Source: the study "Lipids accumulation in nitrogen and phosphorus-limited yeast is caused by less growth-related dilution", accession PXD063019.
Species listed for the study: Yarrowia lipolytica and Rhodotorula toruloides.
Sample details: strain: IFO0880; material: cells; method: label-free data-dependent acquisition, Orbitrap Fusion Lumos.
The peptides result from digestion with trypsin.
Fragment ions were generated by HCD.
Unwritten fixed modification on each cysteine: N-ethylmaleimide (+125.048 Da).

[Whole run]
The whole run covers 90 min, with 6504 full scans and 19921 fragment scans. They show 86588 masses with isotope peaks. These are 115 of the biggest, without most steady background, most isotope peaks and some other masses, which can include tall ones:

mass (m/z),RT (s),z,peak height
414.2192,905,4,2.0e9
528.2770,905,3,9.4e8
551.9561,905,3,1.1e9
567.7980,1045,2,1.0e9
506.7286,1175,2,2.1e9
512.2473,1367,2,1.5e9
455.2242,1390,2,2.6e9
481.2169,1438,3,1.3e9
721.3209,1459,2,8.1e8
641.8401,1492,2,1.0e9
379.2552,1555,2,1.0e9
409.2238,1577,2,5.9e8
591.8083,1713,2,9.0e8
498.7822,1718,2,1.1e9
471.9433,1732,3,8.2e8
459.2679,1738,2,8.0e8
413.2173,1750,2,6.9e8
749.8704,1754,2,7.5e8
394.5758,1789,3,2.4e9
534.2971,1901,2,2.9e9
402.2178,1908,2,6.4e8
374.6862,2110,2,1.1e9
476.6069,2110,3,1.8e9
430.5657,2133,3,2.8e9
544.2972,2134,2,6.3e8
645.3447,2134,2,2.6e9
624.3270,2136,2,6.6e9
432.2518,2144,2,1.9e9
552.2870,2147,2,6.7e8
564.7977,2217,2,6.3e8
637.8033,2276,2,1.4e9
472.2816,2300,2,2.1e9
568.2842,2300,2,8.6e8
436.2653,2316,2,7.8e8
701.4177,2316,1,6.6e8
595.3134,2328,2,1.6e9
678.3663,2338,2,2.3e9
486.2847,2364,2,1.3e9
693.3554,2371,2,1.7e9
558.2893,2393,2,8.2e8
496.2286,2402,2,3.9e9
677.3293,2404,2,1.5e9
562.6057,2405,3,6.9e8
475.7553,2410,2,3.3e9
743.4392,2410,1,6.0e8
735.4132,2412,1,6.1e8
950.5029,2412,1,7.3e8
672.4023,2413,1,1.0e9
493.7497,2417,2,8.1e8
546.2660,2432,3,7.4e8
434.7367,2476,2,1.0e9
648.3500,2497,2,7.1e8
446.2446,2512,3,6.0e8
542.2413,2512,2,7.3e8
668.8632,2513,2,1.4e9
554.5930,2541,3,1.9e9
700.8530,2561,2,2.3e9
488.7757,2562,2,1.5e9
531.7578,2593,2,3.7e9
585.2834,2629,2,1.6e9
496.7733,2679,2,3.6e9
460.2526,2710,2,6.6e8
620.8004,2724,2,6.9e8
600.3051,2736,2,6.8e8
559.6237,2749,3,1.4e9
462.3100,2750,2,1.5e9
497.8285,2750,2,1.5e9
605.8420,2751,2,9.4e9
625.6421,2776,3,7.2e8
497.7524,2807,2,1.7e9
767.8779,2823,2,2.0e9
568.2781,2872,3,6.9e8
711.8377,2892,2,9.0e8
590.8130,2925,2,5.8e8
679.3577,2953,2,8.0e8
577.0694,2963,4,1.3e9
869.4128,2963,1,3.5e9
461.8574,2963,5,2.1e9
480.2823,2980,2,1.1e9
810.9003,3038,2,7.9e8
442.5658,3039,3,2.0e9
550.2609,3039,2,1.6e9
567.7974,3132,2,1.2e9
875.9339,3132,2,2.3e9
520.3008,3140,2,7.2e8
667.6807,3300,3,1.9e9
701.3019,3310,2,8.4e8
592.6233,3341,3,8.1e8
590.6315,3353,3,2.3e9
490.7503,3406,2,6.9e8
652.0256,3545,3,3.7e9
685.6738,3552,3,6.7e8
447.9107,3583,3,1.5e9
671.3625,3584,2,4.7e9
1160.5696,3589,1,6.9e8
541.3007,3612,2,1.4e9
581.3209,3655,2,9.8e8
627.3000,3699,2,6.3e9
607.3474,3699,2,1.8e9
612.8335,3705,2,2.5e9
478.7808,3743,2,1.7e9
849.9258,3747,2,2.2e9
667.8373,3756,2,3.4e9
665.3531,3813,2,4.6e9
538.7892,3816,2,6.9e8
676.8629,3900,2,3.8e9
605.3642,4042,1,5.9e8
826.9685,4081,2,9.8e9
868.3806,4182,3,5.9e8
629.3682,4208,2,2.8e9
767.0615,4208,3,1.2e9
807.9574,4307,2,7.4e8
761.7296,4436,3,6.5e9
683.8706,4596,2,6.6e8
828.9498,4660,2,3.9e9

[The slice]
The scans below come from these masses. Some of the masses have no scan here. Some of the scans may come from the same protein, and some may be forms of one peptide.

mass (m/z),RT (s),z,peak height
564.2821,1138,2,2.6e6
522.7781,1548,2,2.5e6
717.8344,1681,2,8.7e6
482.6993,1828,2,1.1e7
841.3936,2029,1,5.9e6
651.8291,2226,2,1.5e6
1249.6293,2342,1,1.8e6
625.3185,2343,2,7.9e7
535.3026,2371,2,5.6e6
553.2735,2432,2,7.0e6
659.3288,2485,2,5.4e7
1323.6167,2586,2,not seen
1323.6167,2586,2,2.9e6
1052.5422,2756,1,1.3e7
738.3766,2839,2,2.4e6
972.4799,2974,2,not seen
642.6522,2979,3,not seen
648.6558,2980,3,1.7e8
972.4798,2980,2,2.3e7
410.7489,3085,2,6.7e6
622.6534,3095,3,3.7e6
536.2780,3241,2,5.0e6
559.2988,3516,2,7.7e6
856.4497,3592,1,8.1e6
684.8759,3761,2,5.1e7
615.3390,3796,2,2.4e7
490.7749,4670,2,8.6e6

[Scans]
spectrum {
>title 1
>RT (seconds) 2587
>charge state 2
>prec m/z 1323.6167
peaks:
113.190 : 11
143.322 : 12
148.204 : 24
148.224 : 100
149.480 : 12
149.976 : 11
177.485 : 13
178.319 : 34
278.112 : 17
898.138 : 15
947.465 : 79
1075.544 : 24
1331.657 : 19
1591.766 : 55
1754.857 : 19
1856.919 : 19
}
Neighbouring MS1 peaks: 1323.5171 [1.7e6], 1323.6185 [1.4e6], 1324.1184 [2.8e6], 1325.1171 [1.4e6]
Ranking:
1) NYTTVAQNYPYQQQPQQQQYR: 90%
Source protein: Protein kinase-like domain-containing protein (FGENESH: predicted gene_8.143, A0A0K3CIG7)
Ion assignments: 947.465: y7 | 1075.544: y8 | 1331.657: y10 | 1591.766: y12 | 1754.857: y13 | 278.112: b2

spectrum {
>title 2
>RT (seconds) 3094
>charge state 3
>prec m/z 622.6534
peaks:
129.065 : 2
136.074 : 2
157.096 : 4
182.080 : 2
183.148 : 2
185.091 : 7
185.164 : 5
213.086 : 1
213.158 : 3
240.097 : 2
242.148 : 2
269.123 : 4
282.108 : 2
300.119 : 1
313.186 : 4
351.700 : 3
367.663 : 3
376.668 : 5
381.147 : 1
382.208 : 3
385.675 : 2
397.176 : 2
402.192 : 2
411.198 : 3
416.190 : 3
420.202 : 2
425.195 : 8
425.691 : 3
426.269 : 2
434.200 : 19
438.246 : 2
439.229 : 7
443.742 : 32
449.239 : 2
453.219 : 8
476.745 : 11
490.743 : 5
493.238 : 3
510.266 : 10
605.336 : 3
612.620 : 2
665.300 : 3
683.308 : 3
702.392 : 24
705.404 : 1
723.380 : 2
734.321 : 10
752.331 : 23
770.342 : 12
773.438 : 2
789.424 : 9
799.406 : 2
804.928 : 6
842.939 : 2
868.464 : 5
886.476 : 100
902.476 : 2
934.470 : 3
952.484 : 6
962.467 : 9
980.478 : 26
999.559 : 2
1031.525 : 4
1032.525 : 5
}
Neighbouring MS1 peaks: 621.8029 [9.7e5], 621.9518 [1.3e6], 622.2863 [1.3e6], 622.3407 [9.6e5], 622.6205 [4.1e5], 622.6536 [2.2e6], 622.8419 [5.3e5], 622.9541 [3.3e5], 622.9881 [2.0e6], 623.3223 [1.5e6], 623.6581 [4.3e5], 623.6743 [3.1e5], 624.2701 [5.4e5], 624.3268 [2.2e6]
Ranking:
1) EQGRPDSPLPSPRPGLY: 99%
Source protein: Putative glycerol-3-phosphate O-acyltransferase (FGENESH: predicted gene_7.308, A0A0K3CHG4)
Ion assignments: 182.080: y1 | 449.239: y4 | 605.336: y5 | 702.392: y6 | 351.700: y6 2+ | 789.424: y7 | 886.476: y8 | 443.742: y8 2+ | 999.559: y9 | 804.928: y15 2+ | 683.308: b6 | 770.342: b7 | 385.675: b7 2+ | 434.200: b8 2+ | 980.478: b9 | 490.743: b9 2+ | 842.939: b16 2+ | 868.464: y8-H2O | 240.097: b2-H2O | 453.219: b4-H2O | 665.300: b6-H2O | 752.331: b7-H2O | 376.668: b7-H2O 2+ | 425.195: b8-H2O 2+ | 425.691: b8-NH3 2+ | 962.467: b9-H2O | 952.484: a9 | 157.096: int SP-CO | 185.091: int SP | 213.086: int PD | 282.108: int PDS-H2O | 300.119: int PDS | 438.246: int PSPR | 136.074: Y immonium

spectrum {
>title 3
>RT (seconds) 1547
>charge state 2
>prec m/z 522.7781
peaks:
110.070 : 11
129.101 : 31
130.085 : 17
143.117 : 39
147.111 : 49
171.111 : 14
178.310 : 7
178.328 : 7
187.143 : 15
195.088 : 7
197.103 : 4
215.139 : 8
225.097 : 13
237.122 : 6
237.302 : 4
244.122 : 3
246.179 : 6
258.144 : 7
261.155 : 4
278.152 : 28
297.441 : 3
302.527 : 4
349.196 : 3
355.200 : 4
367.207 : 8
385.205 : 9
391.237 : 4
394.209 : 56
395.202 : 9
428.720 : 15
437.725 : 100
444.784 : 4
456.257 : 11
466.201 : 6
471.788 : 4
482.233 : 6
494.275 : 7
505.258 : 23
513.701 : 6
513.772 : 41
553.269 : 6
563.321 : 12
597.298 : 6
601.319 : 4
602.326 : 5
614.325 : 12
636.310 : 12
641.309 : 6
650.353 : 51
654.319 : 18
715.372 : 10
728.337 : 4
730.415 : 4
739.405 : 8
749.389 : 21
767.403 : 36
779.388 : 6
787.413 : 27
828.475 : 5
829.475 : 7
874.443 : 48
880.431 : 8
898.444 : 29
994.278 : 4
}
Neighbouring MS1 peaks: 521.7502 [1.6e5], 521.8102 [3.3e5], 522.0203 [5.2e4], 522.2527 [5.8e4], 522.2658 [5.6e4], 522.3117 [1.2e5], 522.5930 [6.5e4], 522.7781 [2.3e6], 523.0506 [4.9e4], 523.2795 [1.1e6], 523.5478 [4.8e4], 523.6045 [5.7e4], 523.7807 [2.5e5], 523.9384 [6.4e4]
Ranking:
1) GLSHSATLMK: 99%
Source protein: DUF1690 domain protein (Rt10032_c02g0967, A0A511K9C0)
Ion assignments: 147.111: y1 | 278.152: y2 | 391.237: y3 | 563.321: y5 | 650.353: y6 | 787.413: y7 | 394.209: y7 2+ | 874.443: y8 | 437.725: y8 2+ | 171.111: b2 | 258.144: b3 | 395.202: b4 | 482.233: b5 | 553.269: b6 | 654.319: b7 | 767.403: b8 | 898.444: b9 | 129.101: y1-H2O | 130.085: y1-NH3 | 385.205: y7-H2O 2+ | 428.720: y8-H2O 2+ | 636.310: b7-H2O | 749.389: b8-H2O | 880.431: b9-H2O | 143.117: a2 | 367.207: a4 | 739.405: a8 | 513.772: parent-H2O 2+ | 187.143: int TL-CO | 197.103: int SH-CO | 215.139: int TL | 225.097: int SH | 110.070: H immonium

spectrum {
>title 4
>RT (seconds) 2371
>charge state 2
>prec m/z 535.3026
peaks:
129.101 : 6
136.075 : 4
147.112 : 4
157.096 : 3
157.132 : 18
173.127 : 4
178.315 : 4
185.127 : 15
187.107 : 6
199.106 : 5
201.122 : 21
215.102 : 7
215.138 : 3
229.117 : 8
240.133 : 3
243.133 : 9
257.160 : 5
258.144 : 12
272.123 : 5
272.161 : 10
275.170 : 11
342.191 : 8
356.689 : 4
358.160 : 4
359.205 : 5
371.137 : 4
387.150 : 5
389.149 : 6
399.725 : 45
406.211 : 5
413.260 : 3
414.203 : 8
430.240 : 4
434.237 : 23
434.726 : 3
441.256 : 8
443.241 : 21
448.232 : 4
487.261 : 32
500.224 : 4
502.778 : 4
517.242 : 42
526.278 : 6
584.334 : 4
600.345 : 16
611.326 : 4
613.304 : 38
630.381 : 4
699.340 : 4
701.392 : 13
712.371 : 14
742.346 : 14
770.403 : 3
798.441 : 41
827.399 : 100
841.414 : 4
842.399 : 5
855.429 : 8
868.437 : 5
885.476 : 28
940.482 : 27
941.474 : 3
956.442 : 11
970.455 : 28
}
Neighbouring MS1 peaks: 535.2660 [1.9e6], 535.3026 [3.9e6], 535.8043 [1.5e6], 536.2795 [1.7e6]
Ranking:
1) ALSPTLGASPR: 99%
Source protein: BY PROTMAP: gi|342321552|gb|EGU13485.1| Autotransporter-associated beta strand repeat protein [Rhodotorula glutinis ATCC 204091] (FGENESH: predicted gene_8.252, A0A0K3CMX5)
Ion assignments: 359.205: y3 | 430.240: y4 | 487.261: y5 | 600.345: y6 | 701.392: y7 | 399.725: y8 2+ | 885.476: y9 | 443.241: y9 2+ | 185.127: b2 | 272.161: b3 | 342.191: y7-H2O 2+ | 434.237: y9-H2O 2+ | 434.726: y9-NH3 2+ | 157.132: a2

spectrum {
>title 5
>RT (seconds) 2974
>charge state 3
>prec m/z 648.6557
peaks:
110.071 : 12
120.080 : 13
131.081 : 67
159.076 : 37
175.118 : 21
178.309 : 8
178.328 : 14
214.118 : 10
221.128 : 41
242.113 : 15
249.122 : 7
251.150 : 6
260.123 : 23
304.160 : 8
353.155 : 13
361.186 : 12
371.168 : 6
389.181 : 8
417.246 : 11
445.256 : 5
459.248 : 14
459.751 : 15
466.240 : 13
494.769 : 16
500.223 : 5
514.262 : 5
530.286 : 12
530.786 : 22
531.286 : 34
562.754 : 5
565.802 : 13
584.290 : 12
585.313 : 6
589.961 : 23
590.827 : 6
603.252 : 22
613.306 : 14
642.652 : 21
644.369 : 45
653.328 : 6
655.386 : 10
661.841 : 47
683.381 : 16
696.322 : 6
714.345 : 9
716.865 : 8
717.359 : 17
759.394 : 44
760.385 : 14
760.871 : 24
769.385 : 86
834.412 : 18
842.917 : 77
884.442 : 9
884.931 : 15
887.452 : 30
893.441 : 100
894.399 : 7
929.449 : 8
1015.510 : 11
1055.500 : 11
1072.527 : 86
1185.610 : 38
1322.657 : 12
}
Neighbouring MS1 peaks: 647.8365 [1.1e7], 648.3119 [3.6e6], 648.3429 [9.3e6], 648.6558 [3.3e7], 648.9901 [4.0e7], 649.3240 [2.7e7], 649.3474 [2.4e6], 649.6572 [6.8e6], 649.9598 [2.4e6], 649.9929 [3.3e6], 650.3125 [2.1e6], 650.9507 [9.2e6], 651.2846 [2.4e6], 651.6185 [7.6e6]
Ranking:
1) SATFSQHLGQQDLNLER: 99%
Source protein: RHTO0S04e06898g1_1 (RHTO0S_04e06898g, A0A061APQ8)
Ion assignments: 175.118: y1 | 304.160: y2 | 417.246: y3 | 531.286: y4 | 644.369: y5 | 759.394: y6 | 887.452: y7 | 1015.510: y8 | 1072.527: y9 | 1185.610: y10 | 661.841: y11 2+ | 769.385: y13 2+ | 842.917: y14 2+ | 893.441: y15 2+ | 159.076: b2 | 260.123: b3 | 929.449: b9 | 514.262: y4-NH3 | 1055.500: y9-NH3 | 653.328: y11-NH3 2+ | 716.865: y12-H2O 2+ | 717.359: y12-NH3 2+ | 760.385: y13-H2O 2+ | 760.871: y13-NH3 2+ | 834.412: y14-NH3 2+ | 884.442: y15-H2O 2+ | 884.931: y15-NH3 2+ | 242.113: b3-H2O | 389.181: b4-H2O | 371.168: b7-H2O 2+ | 131.081: a2 | 642.652: parent-H2O 3+ | 221.128: int TF-CO | 249.122: int TF | 251.150: int HL | 353.155: int SQH | 466.240: int SQHL | 500.223: int FSQH | 110.071: H immonium | 120.080: F immonium

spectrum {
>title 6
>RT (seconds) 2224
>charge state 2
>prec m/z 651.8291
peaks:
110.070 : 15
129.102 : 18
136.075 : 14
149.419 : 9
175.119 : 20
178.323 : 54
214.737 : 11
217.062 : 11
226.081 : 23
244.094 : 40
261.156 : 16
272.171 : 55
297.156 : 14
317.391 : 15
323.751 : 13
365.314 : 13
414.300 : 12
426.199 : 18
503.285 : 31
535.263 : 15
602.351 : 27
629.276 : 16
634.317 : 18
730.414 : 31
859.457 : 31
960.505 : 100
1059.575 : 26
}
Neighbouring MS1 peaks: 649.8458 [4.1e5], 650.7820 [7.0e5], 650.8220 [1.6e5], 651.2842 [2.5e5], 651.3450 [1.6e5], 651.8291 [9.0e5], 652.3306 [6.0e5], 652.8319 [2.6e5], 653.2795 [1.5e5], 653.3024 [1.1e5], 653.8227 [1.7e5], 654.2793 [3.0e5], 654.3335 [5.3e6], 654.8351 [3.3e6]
Ranking:
1) ENVTEQVELNK: 99%
Source protein: Hsp90 protein-domain containing protein (AAT19DRAFT_11492, A0A2S9ZWY4)
Ion assignments: 261.156: y2 | 503.285: y4 | 602.351: y5 | 730.414: y6 | 859.457: y7 | 960.505: y8 | 1059.575: y9 | 244.094: b2 | 129.102: y1-H2O | 226.081: b2-H2O | 426.199: b4-H2O

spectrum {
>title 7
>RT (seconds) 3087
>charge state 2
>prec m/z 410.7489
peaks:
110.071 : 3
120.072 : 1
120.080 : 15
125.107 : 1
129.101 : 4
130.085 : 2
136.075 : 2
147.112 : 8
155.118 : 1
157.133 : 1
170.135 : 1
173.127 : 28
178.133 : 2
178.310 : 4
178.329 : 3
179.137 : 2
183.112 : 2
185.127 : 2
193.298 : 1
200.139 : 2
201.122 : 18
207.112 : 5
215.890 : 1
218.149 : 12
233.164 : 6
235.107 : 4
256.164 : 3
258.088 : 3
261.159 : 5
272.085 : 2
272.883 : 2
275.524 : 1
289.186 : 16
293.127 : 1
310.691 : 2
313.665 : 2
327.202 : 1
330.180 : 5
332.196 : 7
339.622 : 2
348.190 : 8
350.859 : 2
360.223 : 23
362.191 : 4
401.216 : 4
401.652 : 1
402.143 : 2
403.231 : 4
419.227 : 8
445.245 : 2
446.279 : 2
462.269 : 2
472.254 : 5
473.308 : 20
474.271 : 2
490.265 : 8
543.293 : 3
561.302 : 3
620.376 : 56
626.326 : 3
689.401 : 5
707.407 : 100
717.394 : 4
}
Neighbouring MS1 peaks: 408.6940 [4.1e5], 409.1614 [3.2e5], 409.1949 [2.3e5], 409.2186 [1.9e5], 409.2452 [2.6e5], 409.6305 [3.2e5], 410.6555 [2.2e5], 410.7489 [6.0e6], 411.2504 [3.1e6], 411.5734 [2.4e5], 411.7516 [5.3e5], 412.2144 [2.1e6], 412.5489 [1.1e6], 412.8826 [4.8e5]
Ranking:
1) ISFLAAAK: 99%
Source protein: Putative glycerol-3-phosphate O-acyltransferase (FGENESH: predicted gene_7.308, A0A0K3CHG4)
Ion assignments: 147.112: y1 | 218.149: y2 | 289.186: y3 | 360.223: y4 | 473.308: y5 | 620.376: y6 | 310.691: y6 2+ | 707.407: y7 | 201.122: b2 | 348.190: b3 | 129.101: y1-H2O | 130.085: y1-NH3 | 200.139: y2-H2O | 689.401: y7-H2O | 183.112: b2-H2O | 330.180: b3-H2O | 173.127: a2 | 157.133: int LA-CO | 185.127: int LA | 207.112: int SF-CO | 233.164: int FL-CO | 235.107: int SF | 256.164: int LAA | 261.159: int FL | 327.202: int LAAA | 332.196: int FLA | 403.231: int FLAA | 419.227: int SFLA | 120.080: F immonium

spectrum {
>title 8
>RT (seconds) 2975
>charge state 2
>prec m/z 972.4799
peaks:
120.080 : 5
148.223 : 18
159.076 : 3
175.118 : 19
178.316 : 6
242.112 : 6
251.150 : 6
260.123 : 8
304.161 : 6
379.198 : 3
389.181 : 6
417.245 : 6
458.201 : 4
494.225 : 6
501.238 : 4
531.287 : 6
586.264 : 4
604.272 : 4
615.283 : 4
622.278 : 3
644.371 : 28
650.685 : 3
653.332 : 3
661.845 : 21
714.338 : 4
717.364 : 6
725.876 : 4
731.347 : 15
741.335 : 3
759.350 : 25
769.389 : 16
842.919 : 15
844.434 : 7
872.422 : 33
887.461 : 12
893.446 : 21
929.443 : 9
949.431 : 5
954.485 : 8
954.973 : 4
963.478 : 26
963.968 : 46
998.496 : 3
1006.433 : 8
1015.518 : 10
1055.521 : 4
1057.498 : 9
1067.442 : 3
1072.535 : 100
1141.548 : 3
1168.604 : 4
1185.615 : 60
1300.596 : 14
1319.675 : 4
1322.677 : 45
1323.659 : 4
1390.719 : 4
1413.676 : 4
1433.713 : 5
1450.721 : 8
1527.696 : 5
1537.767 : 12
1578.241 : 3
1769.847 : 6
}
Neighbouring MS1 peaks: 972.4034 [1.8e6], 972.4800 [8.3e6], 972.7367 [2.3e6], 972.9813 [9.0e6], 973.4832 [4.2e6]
Same neutral mass as scan 5, at another charge and at about the same time. Shared peaks include scan 5's y7, y8, y9, y10, y11 2+, y13 2+, y14 2+ and y15 2+.
Ranking:
1) SATFSQHLGQQDLNLER: 99%
Source protein: RHTO0S04e06898g1_1 (RHTO0S_04e06898g, A0A061APQ8)
Ion assignments: 175.118: y1 | 304.161: y2 | 417.245: y3 | 531.287: y4 | 644.371: y5 | 887.461: y7 | 1015.518: y8 | 1072.535: y9 | 1185.615: y10 | 1322.677: y11 | 661.845: y11 2+ | 1450.721: y12 | 725.876: y12 2+ | 1537.767: y13 | 769.389: y13 2+ | 842.919: y14 2+ | 893.446: y15 2+ | 159.076: b2 | 260.123: b3 | 494.225: b5 | 622.278: b6 | 759.350: b7 | 872.422: b8 | 929.443: b9 | 1057.498: b10 | 1300.596: b12 | 1413.676: b13 | 1527.696: b14 | 1769.847: b16 | 998.496: y8-NH3 | 1055.521: y9-NH3 | 1168.604: y10-NH3 | 653.332: y11-NH3 2+ | 1433.713: y12-NH3 | 717.364: y12-NH3 2+ | 242.112: b3-H2O | 389.181: b4-H2O | 604.272: b6-H2O | 741.335: b7-H2O | 731.347: a7 | 844.434: a8 | 963.478: parent-H2O 2+ | 963.968: parent-NH3 2+ | 251.150: int HL | 120.080: F immonium

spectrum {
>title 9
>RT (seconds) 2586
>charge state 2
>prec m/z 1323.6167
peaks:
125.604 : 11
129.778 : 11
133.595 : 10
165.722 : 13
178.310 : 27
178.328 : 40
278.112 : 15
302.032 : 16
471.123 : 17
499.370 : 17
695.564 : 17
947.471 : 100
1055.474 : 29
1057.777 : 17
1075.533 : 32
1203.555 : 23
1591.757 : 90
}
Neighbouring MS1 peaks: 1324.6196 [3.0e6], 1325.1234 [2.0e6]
The same precursor as scan 1 and at about the same time. The peaks in common include that scan's b2, y7, y8 and y12.
Ranking:
1) NYTTVAQNYPYQQQPQQQQYR: 60%
Source protein: Protein kinase-like domain-containing protein (FGENESH: predicted gene_8.143, A0A0K3CIG7), if the peptide is right
Ion assignments: 947.471: y7 | 1075.533: y8 | 1591.757: y12 | 278.112: b2 | 1055.474: b9

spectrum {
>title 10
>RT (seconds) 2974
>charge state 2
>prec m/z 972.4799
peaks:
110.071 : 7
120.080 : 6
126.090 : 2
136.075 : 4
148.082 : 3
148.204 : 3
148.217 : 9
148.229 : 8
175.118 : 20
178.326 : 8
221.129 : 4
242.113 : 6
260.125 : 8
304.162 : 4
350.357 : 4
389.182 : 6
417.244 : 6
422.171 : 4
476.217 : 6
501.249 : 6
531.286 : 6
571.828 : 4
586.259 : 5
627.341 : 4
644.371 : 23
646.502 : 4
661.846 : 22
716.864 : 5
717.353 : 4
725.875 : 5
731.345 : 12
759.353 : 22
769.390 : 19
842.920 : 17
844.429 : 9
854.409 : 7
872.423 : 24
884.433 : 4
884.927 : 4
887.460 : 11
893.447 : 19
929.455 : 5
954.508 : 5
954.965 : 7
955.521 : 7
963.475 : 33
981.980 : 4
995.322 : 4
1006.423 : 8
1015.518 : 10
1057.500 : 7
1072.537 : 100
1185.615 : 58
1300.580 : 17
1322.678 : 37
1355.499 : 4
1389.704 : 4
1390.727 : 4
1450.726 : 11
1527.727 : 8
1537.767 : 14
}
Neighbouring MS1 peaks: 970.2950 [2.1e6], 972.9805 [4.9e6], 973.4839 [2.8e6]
The same precursor as scan 8 and at about the same time. Shared peaks include scan 8's y11, y11 2+, y12, y12 2+, y13, y13 2+, y14 2+ and y15 2+.
Ranking:
1) SATFSQHLGQQDLNLER: 99%
Source protein: RHTO0S04e06898g1_1 (RHTO0S_04e06898g, A0A061APQ8)
Ion assignments: 175.118: y1 | 304.162: y2 | 417.244: y3 | 531.286: y4 | 644.371: y5 | 887.460: y7 | 1015.518: y8 | 1072.537: y9 | 1185.615: y10 | 1322.678: y11 | 661.846: y11 2+ | 1450.726: y12 | 725.875: y12 2+ | 1537.767: y13 | 769.390: y13 2+ | 842.920: y14 2+ | 893.447: y15 2+ | 260.125: b3 | 759.353: b7 | 872.423: b8 | 929.455: b9 | 1057.500: b10 | 1300.580: b12 | 1527.727: b14 | 627.341: y5-NH3 | 716.864: y12-H2O 2+ | 717.353: y12-NH3 2+ | 884.433: y15-H2O 2+ | 884.927: y15-NH3 2+ | 242.113: b3-H2O | 389.182: b4-H2O | 476.217: b5-H2O | 854.409: b8-H2O | 731.345: a7 | 844.429: a8 | 963.475: parent-H2O 2+ | 110.071: H immonium | 120.080: F immonium

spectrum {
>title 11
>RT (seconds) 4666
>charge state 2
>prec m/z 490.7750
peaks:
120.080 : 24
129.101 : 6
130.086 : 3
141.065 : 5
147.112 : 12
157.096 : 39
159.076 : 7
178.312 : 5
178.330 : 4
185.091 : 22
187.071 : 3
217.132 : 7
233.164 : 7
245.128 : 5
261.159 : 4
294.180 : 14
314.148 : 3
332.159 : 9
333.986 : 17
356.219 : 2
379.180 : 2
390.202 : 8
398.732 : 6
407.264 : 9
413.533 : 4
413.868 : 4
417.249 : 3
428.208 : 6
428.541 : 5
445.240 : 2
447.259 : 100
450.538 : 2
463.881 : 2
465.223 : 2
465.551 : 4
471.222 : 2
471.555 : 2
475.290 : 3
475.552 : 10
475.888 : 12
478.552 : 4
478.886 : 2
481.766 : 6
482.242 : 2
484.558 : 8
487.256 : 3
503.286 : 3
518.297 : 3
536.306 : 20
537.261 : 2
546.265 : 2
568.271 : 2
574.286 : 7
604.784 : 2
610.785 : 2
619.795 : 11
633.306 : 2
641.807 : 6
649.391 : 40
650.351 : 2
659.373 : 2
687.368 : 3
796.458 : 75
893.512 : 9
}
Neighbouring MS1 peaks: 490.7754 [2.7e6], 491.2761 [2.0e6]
Ranking:
1) SPFLEIFK: 99%
Source protein: Hsp90 protein-domain containing protein (AAT19DRAFT_11492, A0A2S9ZWY4)
Ion assignments: 147.112: y1 | 294.180: y2 | 407.264: y3 | 536.306: y4 | 649.391: y5 | 796.458: y6 | 398.732: y6 2+ | 893.512: y7 | 447.259: y7 2+ | 185.091: b2 | 332.159: b3 | 445.240: b4 | 574.286: b5 | 687.368: b6 | 129.101: y1-H2O | 130.086: y1-NH3 | 518.297: y4-H2O | 314.148: b3-H2O | 157.096: a2 | 417.249: a4 | 659.373: a6 | 481.766: parent-H2O 2+ | 217.132: int PF-CO | 233.164: int FL-CO | 245.128: int PF | 261.159: int FL | 356.219: int LEI | 390.202: int FLE | 487.256: int PFLE | 503.286: int FLEI | 120.080: F immonium

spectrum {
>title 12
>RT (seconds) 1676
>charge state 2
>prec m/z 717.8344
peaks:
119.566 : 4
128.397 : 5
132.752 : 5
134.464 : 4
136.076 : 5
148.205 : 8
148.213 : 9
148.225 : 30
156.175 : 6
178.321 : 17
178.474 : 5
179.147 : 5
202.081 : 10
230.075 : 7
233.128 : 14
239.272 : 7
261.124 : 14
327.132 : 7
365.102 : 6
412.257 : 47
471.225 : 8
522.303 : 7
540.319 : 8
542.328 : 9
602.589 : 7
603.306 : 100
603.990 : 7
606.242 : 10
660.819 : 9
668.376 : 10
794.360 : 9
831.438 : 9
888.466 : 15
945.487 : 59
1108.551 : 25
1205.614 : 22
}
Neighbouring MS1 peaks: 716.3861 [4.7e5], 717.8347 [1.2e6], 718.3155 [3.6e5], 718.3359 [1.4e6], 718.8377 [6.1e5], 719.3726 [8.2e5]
Ranking:
1) NDPYGGYQQPPAK: 99%
Source protein: Protein kinase-like domain-containing protein (FGENESH: predicted gene_8.143, A0A0K3CIG7)
Ion assignments: 412.257: y4 | 540.319: y5 | 668.376: y6 | 831.438: y7 | 888.466: y8 | 945.487: y9 | 1108.551: y10 | 1205.614: y11 | 603.306: y11 2+ | 660.819: y12 2+ | 230.075: b2 | 327.132: b3 | 202.081: a2 | 233.128: int PY-CO | 261.124: int PY | 136.076: Y immonium

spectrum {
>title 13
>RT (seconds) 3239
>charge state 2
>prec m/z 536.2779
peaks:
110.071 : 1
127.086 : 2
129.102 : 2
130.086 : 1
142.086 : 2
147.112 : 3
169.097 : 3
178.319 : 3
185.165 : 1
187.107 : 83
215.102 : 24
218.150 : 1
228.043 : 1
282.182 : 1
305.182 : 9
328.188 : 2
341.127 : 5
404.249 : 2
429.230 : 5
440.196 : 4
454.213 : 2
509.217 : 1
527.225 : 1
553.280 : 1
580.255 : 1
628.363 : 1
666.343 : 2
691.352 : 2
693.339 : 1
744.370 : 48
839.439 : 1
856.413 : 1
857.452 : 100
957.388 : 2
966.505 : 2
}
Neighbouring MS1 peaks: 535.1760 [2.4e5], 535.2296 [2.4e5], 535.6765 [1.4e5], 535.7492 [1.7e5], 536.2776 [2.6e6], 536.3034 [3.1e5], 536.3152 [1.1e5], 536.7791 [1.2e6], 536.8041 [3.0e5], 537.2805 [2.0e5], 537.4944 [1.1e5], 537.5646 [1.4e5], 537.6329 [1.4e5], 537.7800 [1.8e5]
Ranking: unknown

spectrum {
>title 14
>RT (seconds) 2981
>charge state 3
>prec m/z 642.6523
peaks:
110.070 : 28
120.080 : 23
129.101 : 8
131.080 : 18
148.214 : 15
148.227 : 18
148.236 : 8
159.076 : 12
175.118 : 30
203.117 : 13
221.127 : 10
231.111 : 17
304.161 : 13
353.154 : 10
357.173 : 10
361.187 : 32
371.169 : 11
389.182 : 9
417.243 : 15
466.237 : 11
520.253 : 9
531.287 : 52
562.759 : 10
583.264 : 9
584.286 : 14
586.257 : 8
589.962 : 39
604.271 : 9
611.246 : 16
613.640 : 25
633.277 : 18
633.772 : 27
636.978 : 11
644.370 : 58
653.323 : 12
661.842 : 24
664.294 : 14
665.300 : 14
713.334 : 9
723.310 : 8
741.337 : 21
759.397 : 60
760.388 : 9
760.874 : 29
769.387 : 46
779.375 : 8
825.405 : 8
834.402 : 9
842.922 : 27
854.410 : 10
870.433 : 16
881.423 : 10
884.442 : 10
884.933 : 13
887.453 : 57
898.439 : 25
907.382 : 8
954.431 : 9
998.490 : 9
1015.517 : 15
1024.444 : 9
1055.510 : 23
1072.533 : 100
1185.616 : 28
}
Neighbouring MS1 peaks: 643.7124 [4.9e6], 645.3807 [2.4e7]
Compared with scan 8, this peptide measures about 18.01 Da lighter. Recurring here: scan 8's y5, y7, y8, y9, y10, y11 2+, y13 2+ and y14 2+. Shifted by that mass, divided by the ion's charge: that scan's b6 to 604.271, b7 to 741.337, b8 to 854.410, y15 2+ to 884.442.
Ranking:
1) SAT(-18.01)FSQHLGQQDLNLER: 90%
Source protein: RHTO0S04e06898g1_1 (RHTO0S_04e06898g, A0A061APQ8)
Ion assignments: 175.118: y1 | 304.161: y2 | 417.243: y3 | 531.287: y4 | 644.370: y5 | 759.397: y6 | 887.453: y7 | 1015.517: y8 | 1072.533: y9 | 1185.616: y10 | 661.842: y11 2+ | 769.387: y13 2+ | 842.922: y14 2+ | 884.442: y15 2+ | 589.962: y15 3+ | 613.640: y16 3+ | 159.076: b2 | 389.182: b4 | 604.271: b6 | 741.337: b7 | 371.169: b7 2+ | 854.410: b8 | 520.253: b10 2+ | 584.286: b11 2+ | 870.433: y7-NH3 | 998.490: y8-NH3 | 1055.510: y9-NH3 | 653.323: y11-NH3 2+ | 760.388: y13-H2O 2+ | 760.874: y13-NH3 2+ | 834.402: y14-NH3 2+ | 586.257: b6-H2O | 723.310: b7-H2O | 633.277: b12-NH3 2+ | 131.080: a2 | 361.187: a4 | 713.334: a7 | 636.978: parent-NH3 3+ | 203.117: int T(-18.01)F-CO | 231.111: int T(-18.01)F | 353.154: int SQH | 357.173: int QDL | 466.237: int SQHL | 110.070: H immonium | 120.080: F immonium

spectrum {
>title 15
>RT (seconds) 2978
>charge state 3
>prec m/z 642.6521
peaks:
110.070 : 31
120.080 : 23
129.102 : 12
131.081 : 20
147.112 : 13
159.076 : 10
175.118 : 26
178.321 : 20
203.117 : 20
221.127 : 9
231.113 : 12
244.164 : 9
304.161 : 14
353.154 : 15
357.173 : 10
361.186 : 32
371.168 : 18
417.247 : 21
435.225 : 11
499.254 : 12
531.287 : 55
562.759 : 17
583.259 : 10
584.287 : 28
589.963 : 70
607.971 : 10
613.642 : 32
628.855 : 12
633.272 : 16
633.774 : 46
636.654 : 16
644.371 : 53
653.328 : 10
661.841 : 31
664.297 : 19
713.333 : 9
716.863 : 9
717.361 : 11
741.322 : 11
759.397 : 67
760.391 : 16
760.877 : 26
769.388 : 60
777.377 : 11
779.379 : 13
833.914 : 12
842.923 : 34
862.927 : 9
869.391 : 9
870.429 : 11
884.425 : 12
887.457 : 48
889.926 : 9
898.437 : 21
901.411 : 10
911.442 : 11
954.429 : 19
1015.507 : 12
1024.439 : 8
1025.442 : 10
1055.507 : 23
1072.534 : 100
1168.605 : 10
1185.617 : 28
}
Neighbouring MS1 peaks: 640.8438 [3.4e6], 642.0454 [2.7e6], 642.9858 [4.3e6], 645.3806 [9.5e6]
The same precursor as scan 14 and at about the same time. The peaks in common include that scan's y8, y9, y10, y11 2+, y13 2+, y14 2+, y15 3+ and y16 3+.
Ranking:
1) SAT(-18.01)FSQHLGQQDLNLER: 80%
2) SATFS(-18.01)QHLGQQDLNLER: 5%
Source protein: RHTO0S04e06898g1_1 (RHTO0S_04e06898g, A0A061APQ8)
Ion assignments for the leading candidate: 175.118: y1 | 304.161: y2 | 417.247: y3 | 531.287: y4 | 644.371: y5 | 759.397: y6 | 887.457: y7 | 1015.507: y8 | 1072.534: y9 | 1185.617: y10 | 661.841: y11 2+ | 769.388: y13 2+ | 842.923: y14 2+ | 589.963: y15 3+ | 613.642: y16 3+ | 159.076: b2 | 741.322: b7 | 371.168: b7 2+ | 911.442: b9 | 870.429: y7-NH3 | 435.225: y7-H2O 2+ | 499.254: y8-H2O 2+ | 1055.507: y9-NH3 | 653.328: y11-NH3 2+ | 716.863: y12-H2O 2+ | 717.361: y12-NH3 2+ | 760.877: y13-NH3 2+ | 833.914: y14-H2O 2+ | 131.081: a2 | 713.333: a7 | 636.654: parent-H2O 3+ | 203.117: int T(-18.01)F-CO | 231.113: int T(-18.01)F | 353.154: int SQH | 110.070: H immonium | 120.080: F immonium

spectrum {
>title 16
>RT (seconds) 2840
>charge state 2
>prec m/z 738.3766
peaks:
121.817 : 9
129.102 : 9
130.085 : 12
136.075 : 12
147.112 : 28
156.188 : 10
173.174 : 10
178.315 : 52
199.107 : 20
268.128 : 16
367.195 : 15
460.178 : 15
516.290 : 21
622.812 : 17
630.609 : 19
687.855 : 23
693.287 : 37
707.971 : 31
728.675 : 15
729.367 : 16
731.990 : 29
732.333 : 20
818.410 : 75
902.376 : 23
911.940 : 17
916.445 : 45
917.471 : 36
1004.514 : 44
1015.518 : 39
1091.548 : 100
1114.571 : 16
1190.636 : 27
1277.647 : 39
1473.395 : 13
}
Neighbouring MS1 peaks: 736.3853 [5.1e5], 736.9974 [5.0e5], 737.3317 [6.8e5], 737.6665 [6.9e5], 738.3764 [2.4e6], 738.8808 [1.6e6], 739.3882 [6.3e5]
Ranking:
1) TPSVSSVSSQPFPR: 99%
Source protein: Magnesium transporter NIPA-domain containing protein (FGENESH: predicted gene_13.56, A0A0K3CPJ0)
Ion assignments: 516.290: y4 | 818.410: y7 | 917.471: y8 | 1004.514: y9 | 1091.548: y10 | 1190.636: y11 | 1277.647: y12 | 687.855: y13 2+ | 199.107: b2 | 268.128: b3-H2O | 367.195: b4-H2O | 729.367: parent-H2O 2+

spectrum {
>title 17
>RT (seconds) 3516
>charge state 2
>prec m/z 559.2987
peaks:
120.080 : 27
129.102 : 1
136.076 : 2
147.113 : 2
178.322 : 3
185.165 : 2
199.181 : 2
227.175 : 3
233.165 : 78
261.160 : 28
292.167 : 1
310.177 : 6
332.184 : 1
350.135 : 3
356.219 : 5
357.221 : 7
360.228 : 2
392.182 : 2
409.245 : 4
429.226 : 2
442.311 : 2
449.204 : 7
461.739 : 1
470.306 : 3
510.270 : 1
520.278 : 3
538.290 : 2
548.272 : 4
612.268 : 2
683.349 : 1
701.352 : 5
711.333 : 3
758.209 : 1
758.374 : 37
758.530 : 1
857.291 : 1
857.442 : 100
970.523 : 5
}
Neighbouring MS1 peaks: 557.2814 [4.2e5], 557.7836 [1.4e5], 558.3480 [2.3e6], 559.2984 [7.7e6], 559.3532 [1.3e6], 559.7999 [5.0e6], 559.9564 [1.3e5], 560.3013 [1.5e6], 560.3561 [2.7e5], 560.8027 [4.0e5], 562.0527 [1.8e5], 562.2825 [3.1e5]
Ranking:
1) FIVGYEVYK: 99%
Source protein: Putative glycerol-3-phosphate O-acyltransferase (FGENESH: predicted gene_7.308, A0A0K3CHG4)
Ion assignments: 147.113: y1 | 310.177: y2 | 409.245: y3 | 538.290: y4 | 701.352: y5 | 758.374: y6 | 857.442: y7 | 429.226: y7 2+ | 970.523: y8 | 261.160: b2 | 360.228: b3 | 129.102: y1-H2O | 292.167: y2-H2O | 520.278: y4-H2O | 233.165: a2 | 350.135: int GYE | 392.182: int YEV | 449.204: int VGYE | 120.080: F immonium | 136.076: Y immonium

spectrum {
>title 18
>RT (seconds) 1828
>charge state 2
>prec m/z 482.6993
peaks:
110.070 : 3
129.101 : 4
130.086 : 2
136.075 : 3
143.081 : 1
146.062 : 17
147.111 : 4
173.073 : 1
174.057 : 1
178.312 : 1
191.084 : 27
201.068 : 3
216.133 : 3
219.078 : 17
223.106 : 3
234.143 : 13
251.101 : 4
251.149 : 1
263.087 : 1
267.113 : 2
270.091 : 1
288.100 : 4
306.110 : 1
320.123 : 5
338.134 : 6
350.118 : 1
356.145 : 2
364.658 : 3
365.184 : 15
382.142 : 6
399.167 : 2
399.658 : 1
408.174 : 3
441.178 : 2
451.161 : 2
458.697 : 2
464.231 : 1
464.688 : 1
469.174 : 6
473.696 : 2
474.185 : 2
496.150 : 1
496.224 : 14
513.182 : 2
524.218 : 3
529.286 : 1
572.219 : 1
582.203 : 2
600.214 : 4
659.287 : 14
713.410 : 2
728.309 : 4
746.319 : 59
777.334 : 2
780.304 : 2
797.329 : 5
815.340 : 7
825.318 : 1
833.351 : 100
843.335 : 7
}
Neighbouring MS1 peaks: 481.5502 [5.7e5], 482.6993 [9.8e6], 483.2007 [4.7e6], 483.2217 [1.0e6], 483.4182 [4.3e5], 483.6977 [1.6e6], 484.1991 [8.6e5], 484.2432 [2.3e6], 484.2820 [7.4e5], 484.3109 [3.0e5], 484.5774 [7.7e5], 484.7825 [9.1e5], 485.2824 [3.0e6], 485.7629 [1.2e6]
Ranking:
1) MSSYMMSK: 99%
Source protein: Hsp90 protein-domain containing protein (AAT19DRAFT_11492, A0A2S9ZWY4)
Ion assignments: 147.111: y1 | 234.143: y2 | 365.184: y3 | 496.224: y4 | 659.287: y5 | 746.319: y6 | 833.351: y7 | 219.078: b2 | 306.110: b3 | 469.174: b4 | 600.214: b5 | 129.101: y1-H2O | 130.086: y1-NH3 | 216.133: y2-H2O | 728.309: y6-H2O | 364.658: y6-H2O 2+ | 815.340: y7-H2O | 408.174: y7-H2O 2+ | 201.068: b2-H2O | 288.100: b3-H2O | 451.161: b4-H2O | 582.203: b5-H2O | 191.084: a2 | 441.178: a4 | 572.219: a5 | 473.696: parent-H2O 2+ | 474.185: parent-NH3 2+ | 223.106: int SY-CO | 251.101: int SY | 263.087: int MM | 320.123: int SSY-H2O | 338.134: int SSY | 350.118: int MMS | 382.142: int SYM | 513.182: int SYMM | 136.075: Y immonium

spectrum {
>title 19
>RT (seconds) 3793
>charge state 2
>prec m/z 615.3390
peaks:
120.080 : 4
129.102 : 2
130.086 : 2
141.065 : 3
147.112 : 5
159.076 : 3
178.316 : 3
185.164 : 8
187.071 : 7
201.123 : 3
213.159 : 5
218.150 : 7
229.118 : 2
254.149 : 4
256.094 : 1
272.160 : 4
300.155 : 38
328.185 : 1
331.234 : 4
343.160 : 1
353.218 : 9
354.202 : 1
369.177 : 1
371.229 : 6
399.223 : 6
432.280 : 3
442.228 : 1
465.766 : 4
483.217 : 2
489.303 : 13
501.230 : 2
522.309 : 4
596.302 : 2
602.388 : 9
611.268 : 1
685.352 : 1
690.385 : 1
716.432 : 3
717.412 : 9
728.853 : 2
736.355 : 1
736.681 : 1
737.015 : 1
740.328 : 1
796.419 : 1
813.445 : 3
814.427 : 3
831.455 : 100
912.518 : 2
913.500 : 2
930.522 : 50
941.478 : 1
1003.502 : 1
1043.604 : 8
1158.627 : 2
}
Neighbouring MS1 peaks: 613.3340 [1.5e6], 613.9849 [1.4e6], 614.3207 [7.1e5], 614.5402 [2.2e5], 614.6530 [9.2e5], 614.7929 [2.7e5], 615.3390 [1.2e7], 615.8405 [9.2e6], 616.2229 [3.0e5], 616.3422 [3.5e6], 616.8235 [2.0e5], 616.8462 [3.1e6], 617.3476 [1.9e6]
Ranking:
1) ADLVNN(+0.98)LGTIAK: 90%
2) ADLVN(+0.98)NLGTIAK: 10%
Source protein: Hsp90 protein-domain containing protein (AAT19DRAFT_11492, A0A2S9ZWY4)
Ion assignments for the leading candidate: 147.112: y1 | 218.150: y2 | 331.234: y3 | 432.280: y4 | 489.303: y5 | 602.388: y6 | 717.412: y7 | 831.455: y8 | 930.522: y9 | 465.766: y9 2+ | 1043.604: y10 | 522.309: y10 2+ | 1158.627: y11 | 187.071: b2 | 300.155: b3 | 399.223: b4 | 129.102: y1-H2O | 130.086: y1-NH3 | 201.123: y2-NH3 | 813.445: y8-H2O | 814.427: y8-NH3 | 912.518: y9-H2O | 913.500: y9-NH3 | 611.268: b6-NH3 | 159.076: a2 | 272.160: a3 | 371.229: a4 | 185.164: int LV-CO | 213.159: int LV | 229.118: int DL | 328.185: int DLV | 343.160: int NN(+0.98)L | 442.228: int DLVN

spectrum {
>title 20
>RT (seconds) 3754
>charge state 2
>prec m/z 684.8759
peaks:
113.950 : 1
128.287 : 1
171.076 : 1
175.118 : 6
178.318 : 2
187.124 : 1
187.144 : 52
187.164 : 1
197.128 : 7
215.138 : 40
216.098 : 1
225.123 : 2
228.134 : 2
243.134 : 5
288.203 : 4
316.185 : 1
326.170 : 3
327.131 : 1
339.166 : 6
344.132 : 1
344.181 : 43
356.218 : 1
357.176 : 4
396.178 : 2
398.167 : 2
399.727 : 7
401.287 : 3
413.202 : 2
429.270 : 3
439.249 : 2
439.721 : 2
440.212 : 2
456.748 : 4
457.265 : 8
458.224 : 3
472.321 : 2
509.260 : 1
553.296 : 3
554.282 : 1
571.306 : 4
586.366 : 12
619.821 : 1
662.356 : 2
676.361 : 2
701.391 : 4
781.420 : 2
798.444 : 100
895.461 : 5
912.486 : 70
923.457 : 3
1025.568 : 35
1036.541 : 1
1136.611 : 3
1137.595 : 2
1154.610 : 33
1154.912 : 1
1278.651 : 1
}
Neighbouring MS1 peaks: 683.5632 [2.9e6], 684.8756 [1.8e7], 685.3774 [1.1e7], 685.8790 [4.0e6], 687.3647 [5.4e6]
Ranking:
1) TLEINPN(+0.98)NAIIR: 95%
Source protein: Hsp90 protein-domain containing protein (AAT19DRAFT_11492, A0A2S9ZWY4)
Ion assignments: 175.118: y1 | 288.203: y2 | 401.287: y3 | 472.321: y4 | 586.366: y5 | 701.391: y6 | 798.444: y7 | 399.727: y7 2+ | 912.486: y8 | 456.748: y8 2+ | 1025.568: y9 | 1154.610: y10 | 215.138: b2 | 344.181: b3 | 457.265: b4 | 571.306: b5 | 781.420: y7-NH3 | 895.461: y8-NH3 | 1136.611: y10-H2O | 1137.595: y10-NH3 | 197.128: b2-H2O | 326.170: b3-H2O | 439.249: b4-H2O | 553.296: b5-H2O | 554.282: b5-NH3 | 187.144: a2 | 316.185: a3 | 429.270: a4 | 676.361: parent-NH3 2+ | 225.123: int LE-H2O | 228.134: int IN | 243.134: int LE | 327.131: int NPN(+0.98) | 339.166: int EIN-H2O | 356.218: int LEI | 357.176: int EIN | 398.167: int PN(+0.98)NA | 440.212: int INPN(+0.98)

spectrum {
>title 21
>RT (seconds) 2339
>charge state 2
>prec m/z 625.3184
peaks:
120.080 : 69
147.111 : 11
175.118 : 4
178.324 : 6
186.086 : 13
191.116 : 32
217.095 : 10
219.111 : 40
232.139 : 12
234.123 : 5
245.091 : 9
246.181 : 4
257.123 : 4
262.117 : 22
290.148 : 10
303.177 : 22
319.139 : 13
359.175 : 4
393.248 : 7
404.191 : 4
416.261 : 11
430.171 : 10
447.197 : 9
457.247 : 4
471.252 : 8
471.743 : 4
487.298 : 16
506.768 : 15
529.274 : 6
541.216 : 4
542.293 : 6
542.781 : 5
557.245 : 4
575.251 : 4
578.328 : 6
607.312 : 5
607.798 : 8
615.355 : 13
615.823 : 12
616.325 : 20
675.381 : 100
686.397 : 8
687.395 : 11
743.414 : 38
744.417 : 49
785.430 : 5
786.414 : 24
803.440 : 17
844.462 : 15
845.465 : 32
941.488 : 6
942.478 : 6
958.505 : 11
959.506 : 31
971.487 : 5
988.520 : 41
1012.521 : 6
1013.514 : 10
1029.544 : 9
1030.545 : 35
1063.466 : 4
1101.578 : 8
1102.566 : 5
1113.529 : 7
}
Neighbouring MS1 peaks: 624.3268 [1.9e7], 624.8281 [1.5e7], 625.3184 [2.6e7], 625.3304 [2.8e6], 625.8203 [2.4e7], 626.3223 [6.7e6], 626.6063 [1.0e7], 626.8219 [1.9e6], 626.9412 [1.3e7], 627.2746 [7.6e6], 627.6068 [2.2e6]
Ranking:
1) FNGQQPANFVK: 99%
Source protein: BY PROTMAP: gi|472585843|gb|EMS23385.1| stress responsive alpha beta barrel domain protein [Rhodosporidium toruloides NP11] gi|647395763|emb|CDR37443.1| RHTO0S02e14950g1_1 [Rhodosporidium toruloides] (FGENESH: predicted gene_5.48, A0A0K3CDH5)
Ion assignments: 147.111: y1 | 246.181: y2 | 393.248: y3 | 578.328: y5 | 675.381: y6 | 803.440: y7 | 988.520: y9 | 1102.566: y10 | 262.117: b2 | 319.139: b3 | 447.197: b4 | 575.251: b5 | 786.414: y7-NH3 | 971.487: y9-NH3 | 245.091: b2-NH3 | 430.171: b4-NH3 | 557.245: b5-H2O | 234.123: a2 | 186.086: int GQ | 257.123: int QQ | 529.274: int PANFV | 120.080: F immonium
Probable second peptide in the scan: FAANTGAQAIAGR (2+), giving 175.118: y1 | 219.111: b2 | 232.139: y2 | 290.148: b3 | 303.177: y3 | 404.191: b4 | 416.261: y4 | 487.298: y5 | 615.355: y6 | 686.397: y7 | 743.414: y8 | 844.462: y9 | 958.505: y10 | 1029.544: y11

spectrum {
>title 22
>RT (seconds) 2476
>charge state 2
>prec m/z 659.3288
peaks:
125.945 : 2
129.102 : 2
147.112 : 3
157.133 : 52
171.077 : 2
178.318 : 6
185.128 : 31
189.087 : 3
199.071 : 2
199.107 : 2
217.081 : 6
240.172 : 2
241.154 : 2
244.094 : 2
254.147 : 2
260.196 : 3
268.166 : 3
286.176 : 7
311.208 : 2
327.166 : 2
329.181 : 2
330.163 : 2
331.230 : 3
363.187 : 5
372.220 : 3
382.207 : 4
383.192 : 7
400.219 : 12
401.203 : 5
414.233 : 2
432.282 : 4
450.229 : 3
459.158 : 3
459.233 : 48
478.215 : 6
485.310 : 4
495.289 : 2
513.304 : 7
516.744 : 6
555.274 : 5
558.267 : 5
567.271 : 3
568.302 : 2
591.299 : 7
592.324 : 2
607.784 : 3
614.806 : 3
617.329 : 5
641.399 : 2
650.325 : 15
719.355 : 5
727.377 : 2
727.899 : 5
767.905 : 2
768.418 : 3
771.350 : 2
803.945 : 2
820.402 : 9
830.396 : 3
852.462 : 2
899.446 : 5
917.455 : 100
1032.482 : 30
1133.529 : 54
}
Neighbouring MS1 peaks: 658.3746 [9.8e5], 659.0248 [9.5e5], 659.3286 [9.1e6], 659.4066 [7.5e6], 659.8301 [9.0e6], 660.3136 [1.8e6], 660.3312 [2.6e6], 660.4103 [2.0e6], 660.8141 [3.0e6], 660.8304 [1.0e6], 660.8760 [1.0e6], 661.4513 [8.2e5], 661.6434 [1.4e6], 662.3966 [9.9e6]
Ranking:
1) ALTDPTQLDSEK: 99%
Source protein: Hsp90 protein-domain containing protein (AAT19DRAFT_11492, A0A2S9ZWY4)
Ion assignments: 147.112: y1 | 363.187: y3 | 478.215: y4 | 591.299: y5 | 719.355: y6 | 820.402: y7 | 917.455: y8 | 459.233: y8 2+ | 1032.482: y9 | 516.744: y9 2+ | 1133.529: y10 | 567.271: y10 2+ | 185.128: b2 | 286.176: b3 | 401.203: b4 | 129.102: y1-H2O | 899.446: y8-H2O | 450.229: y8-H2O 2+ | 558.267: y10-H2O 2+ | 614.806: y11-H2O 2+ | 268.166: b3-H2O | 383.192: b4-H2O | 157.133: a2 | 650.325: parent-H2O 2+ | 189.087: int TD-CO | 199.071: int TD-H2O | 199.107: int PT | 217.081: int TD | 327.166: int PTQ | 330.163: int LTD | 555.274: int PTQLD

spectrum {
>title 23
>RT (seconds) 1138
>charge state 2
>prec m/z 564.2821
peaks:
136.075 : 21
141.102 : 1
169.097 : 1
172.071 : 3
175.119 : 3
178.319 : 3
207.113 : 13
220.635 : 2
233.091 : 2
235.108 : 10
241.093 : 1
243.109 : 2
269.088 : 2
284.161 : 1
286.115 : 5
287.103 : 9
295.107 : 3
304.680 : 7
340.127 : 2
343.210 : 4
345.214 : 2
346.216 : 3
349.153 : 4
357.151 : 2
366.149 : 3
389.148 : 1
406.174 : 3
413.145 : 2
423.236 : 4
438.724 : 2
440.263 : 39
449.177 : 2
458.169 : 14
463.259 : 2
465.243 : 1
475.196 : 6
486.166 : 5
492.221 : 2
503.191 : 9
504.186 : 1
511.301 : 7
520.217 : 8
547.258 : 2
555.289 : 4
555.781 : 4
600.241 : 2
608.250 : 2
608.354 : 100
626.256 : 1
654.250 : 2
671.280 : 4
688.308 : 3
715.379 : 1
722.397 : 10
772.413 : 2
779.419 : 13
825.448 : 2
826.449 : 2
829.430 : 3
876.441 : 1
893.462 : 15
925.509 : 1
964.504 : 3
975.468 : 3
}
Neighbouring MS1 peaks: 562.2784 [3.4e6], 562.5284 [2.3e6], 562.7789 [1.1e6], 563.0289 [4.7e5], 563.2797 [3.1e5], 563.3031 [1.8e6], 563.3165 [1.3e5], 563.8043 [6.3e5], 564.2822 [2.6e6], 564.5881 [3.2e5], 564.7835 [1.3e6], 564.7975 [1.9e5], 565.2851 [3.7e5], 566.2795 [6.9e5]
Ranking:
1) YANGNPAPPAR: 99%
Source protein: Protein kinase-like domain-containing protein (FGENESH: predicted gene_8.143, A0A0K3CIG7)
Ion assignments: 175.119: y1 | 343.210: y3 | 440.263: y4 | 511.301: y5 | 608.354: y6 | 304.680: y6 2+ | 722.397: y7 | 779.419: y8 | 893.462: y9 | 964.504: y10 | 235.108: b2 | 349.153: b3 | 406.174: b4 | 520.217: b5 | 688.308: b7 | 423.236: y4-NH3 | 876.441: y9-NH3 | 438.724: y9-NH3 2+ | 389.148: b4-NH3 | 503.191: b5-NH3 | 600.241: b6-NH3 | 671.280: b7-NH3 | 207.113: a2 | 492.221: a5 | 141.102: int PA-CO | 169.097: int PA | 172.071: int NG | 243.109: int ANG | 286.115: int NGN | 357.151: int ANGN | 136.075: Y immonium

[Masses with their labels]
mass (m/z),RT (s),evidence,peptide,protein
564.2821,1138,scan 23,YANGNPAPPAR,Protein kinase-like domain-containing protein (A0A0K3CIG7)
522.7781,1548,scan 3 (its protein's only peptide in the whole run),GLSHSATLMK,DUF1690 domain protein (A0A511K9C0) (rests on one peptide)
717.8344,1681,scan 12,NDPYGGYQQPPAK,Protein kinase-like domain-containing protein (A0A0K3CIG7)
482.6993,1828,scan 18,MSSYMMSK,Hsp90 protein-domain containing protein (A0A2S9ZWY4)
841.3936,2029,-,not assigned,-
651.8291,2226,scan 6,ENVTEQVELNK,Hsp90 protein-domain containing protein (A0A2S9ZWY4)
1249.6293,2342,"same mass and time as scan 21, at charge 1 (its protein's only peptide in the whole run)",FNGQQPANFVK,BY PROTMAP: gi|472585843|gb|EMS23385.1| stress responsive alpha beta barrel domain protein [Rhodosporidium toruloides NP11] gi|647395763|emb|CDR37443.1| RHTO0S02e14950g1_1 [Rhodosporidium toruloides] (A0A0K3CDH5) (rests on one peptide)
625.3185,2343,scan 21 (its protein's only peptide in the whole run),FNGQQPANFVK,BY PROTMAP: gi|472585843|gb|EMS23385.1| stress responsive alpha beta barrel domain protein [Rhodosporidium toruloides NP11] gi|647395763|emb|CDR37443.1| RHTO0S02e14950g1_1 [Rhodosporidium toruloides] (A0A0K3CDH5) (rests on one peptide)
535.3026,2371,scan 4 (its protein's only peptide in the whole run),ALSPTLGASPR,BY PROTMAP: gi|342321552|gb|EGU13485.1| Autotransporter-associated beta strand repeat protein [Rhodotorula glutinis ATCC 204091] (A0A0K3CMX5) (rests on one peptide)
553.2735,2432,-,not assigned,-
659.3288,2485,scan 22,ALTDPTQLDSEK,Hsp90 protein-domain containing protein (A0A2S9ZWY4)
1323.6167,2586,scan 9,NYTTVAQNYPYQQQPQQQQYR (uncertain),"Protein kinase-like domain-containing protein (A0A0K3CIG7), if the peptide is right"
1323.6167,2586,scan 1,NYTTVAQNYPYQQQPQQQQYR,Protein kinase-like domain-containing protein (A0A0K3CIG7)
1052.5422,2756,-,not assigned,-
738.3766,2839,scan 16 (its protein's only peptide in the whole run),TPSVSSVSSQPFPR,Magnesium transporter NIPA-domain containing protein (A0A0K3CPJ0) (rests on one peptide)
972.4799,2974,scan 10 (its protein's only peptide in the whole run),SATFSQHLGQQDLNLER,RHTO0S04e06898g1_1 (A0A061APQ8) (rests on one peptide)
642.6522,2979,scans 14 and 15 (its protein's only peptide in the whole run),SAT(-18.01)FSQHLGQQDLNLER,RHTO0S04e06898g1_1 (A0A061APQ8) (rests on one peptide)
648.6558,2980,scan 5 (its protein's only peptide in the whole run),SATFSQHLGQQDLNLER,RHTO0S04e06898g1_1 (A0A061APQ8) (rests on one peptide)
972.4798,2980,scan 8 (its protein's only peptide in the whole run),SATFSQHLGQQDLNLER,RHTO0S04e06898g1_1 (A0A061APQ8) (rests on one peptide)
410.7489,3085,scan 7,ISFLAAAK,Putative glycerol-3-phosphate O-acyltransferase (A0A0K3CHG4)
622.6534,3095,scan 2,EQGRPDSPLPSPRPGLY,Putative glycerol-3-phosphate O-acyltransferase (A0A0K3CHG4)
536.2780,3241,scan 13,not assigned,-
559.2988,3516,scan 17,FIVGYEVYK,Putative glycerol-3-phosphate O-acyltransferase (A0A0K3CHG4)
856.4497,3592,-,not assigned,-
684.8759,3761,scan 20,TLEINPN(+0.98)NAIIR,Hsp90 protein-domain containing protein (A0A2S9ZWY4)
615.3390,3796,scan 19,ADLVNN(+0.98)LGTIAK (site uncertain),Hsp90 protein-domain containing protein (A0A2S9ZWY4)
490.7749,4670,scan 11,SPFLEIFK,Hsp90 protein-domain containing protein (A0A2S9ZWY4)

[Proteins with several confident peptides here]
- Scans 1, 12 and 23: 3 peptides of Protein kinase-like domain-containing protein (FGENESH: predicted gene_8.143, A0A0K3CIG7). These scans cover residues 10-20, 77-89 and 112-132 of its 554 residues. Scan 9 may belong here too.
- Scans 2, 7 and 17: 3 peptides of Putative glycerol-3-phosphate O-acyltransferase (FGENESH: predicted gene_7.308, A0A0K3CHG4). These scans cover residues 243-250, 519-527 and 837-853 of its 906 residues.
- Scans 6, 11, 18, 19, 20 and 22: 6 peptides of Hsp90 protein-domain containing protein (AAT19DRAFT_11492, A0A2S9ZWY4). These scans cover residues 148-159, 186-197, 349-359, 572-579, 691-698 and 700-711 of its 797 residues.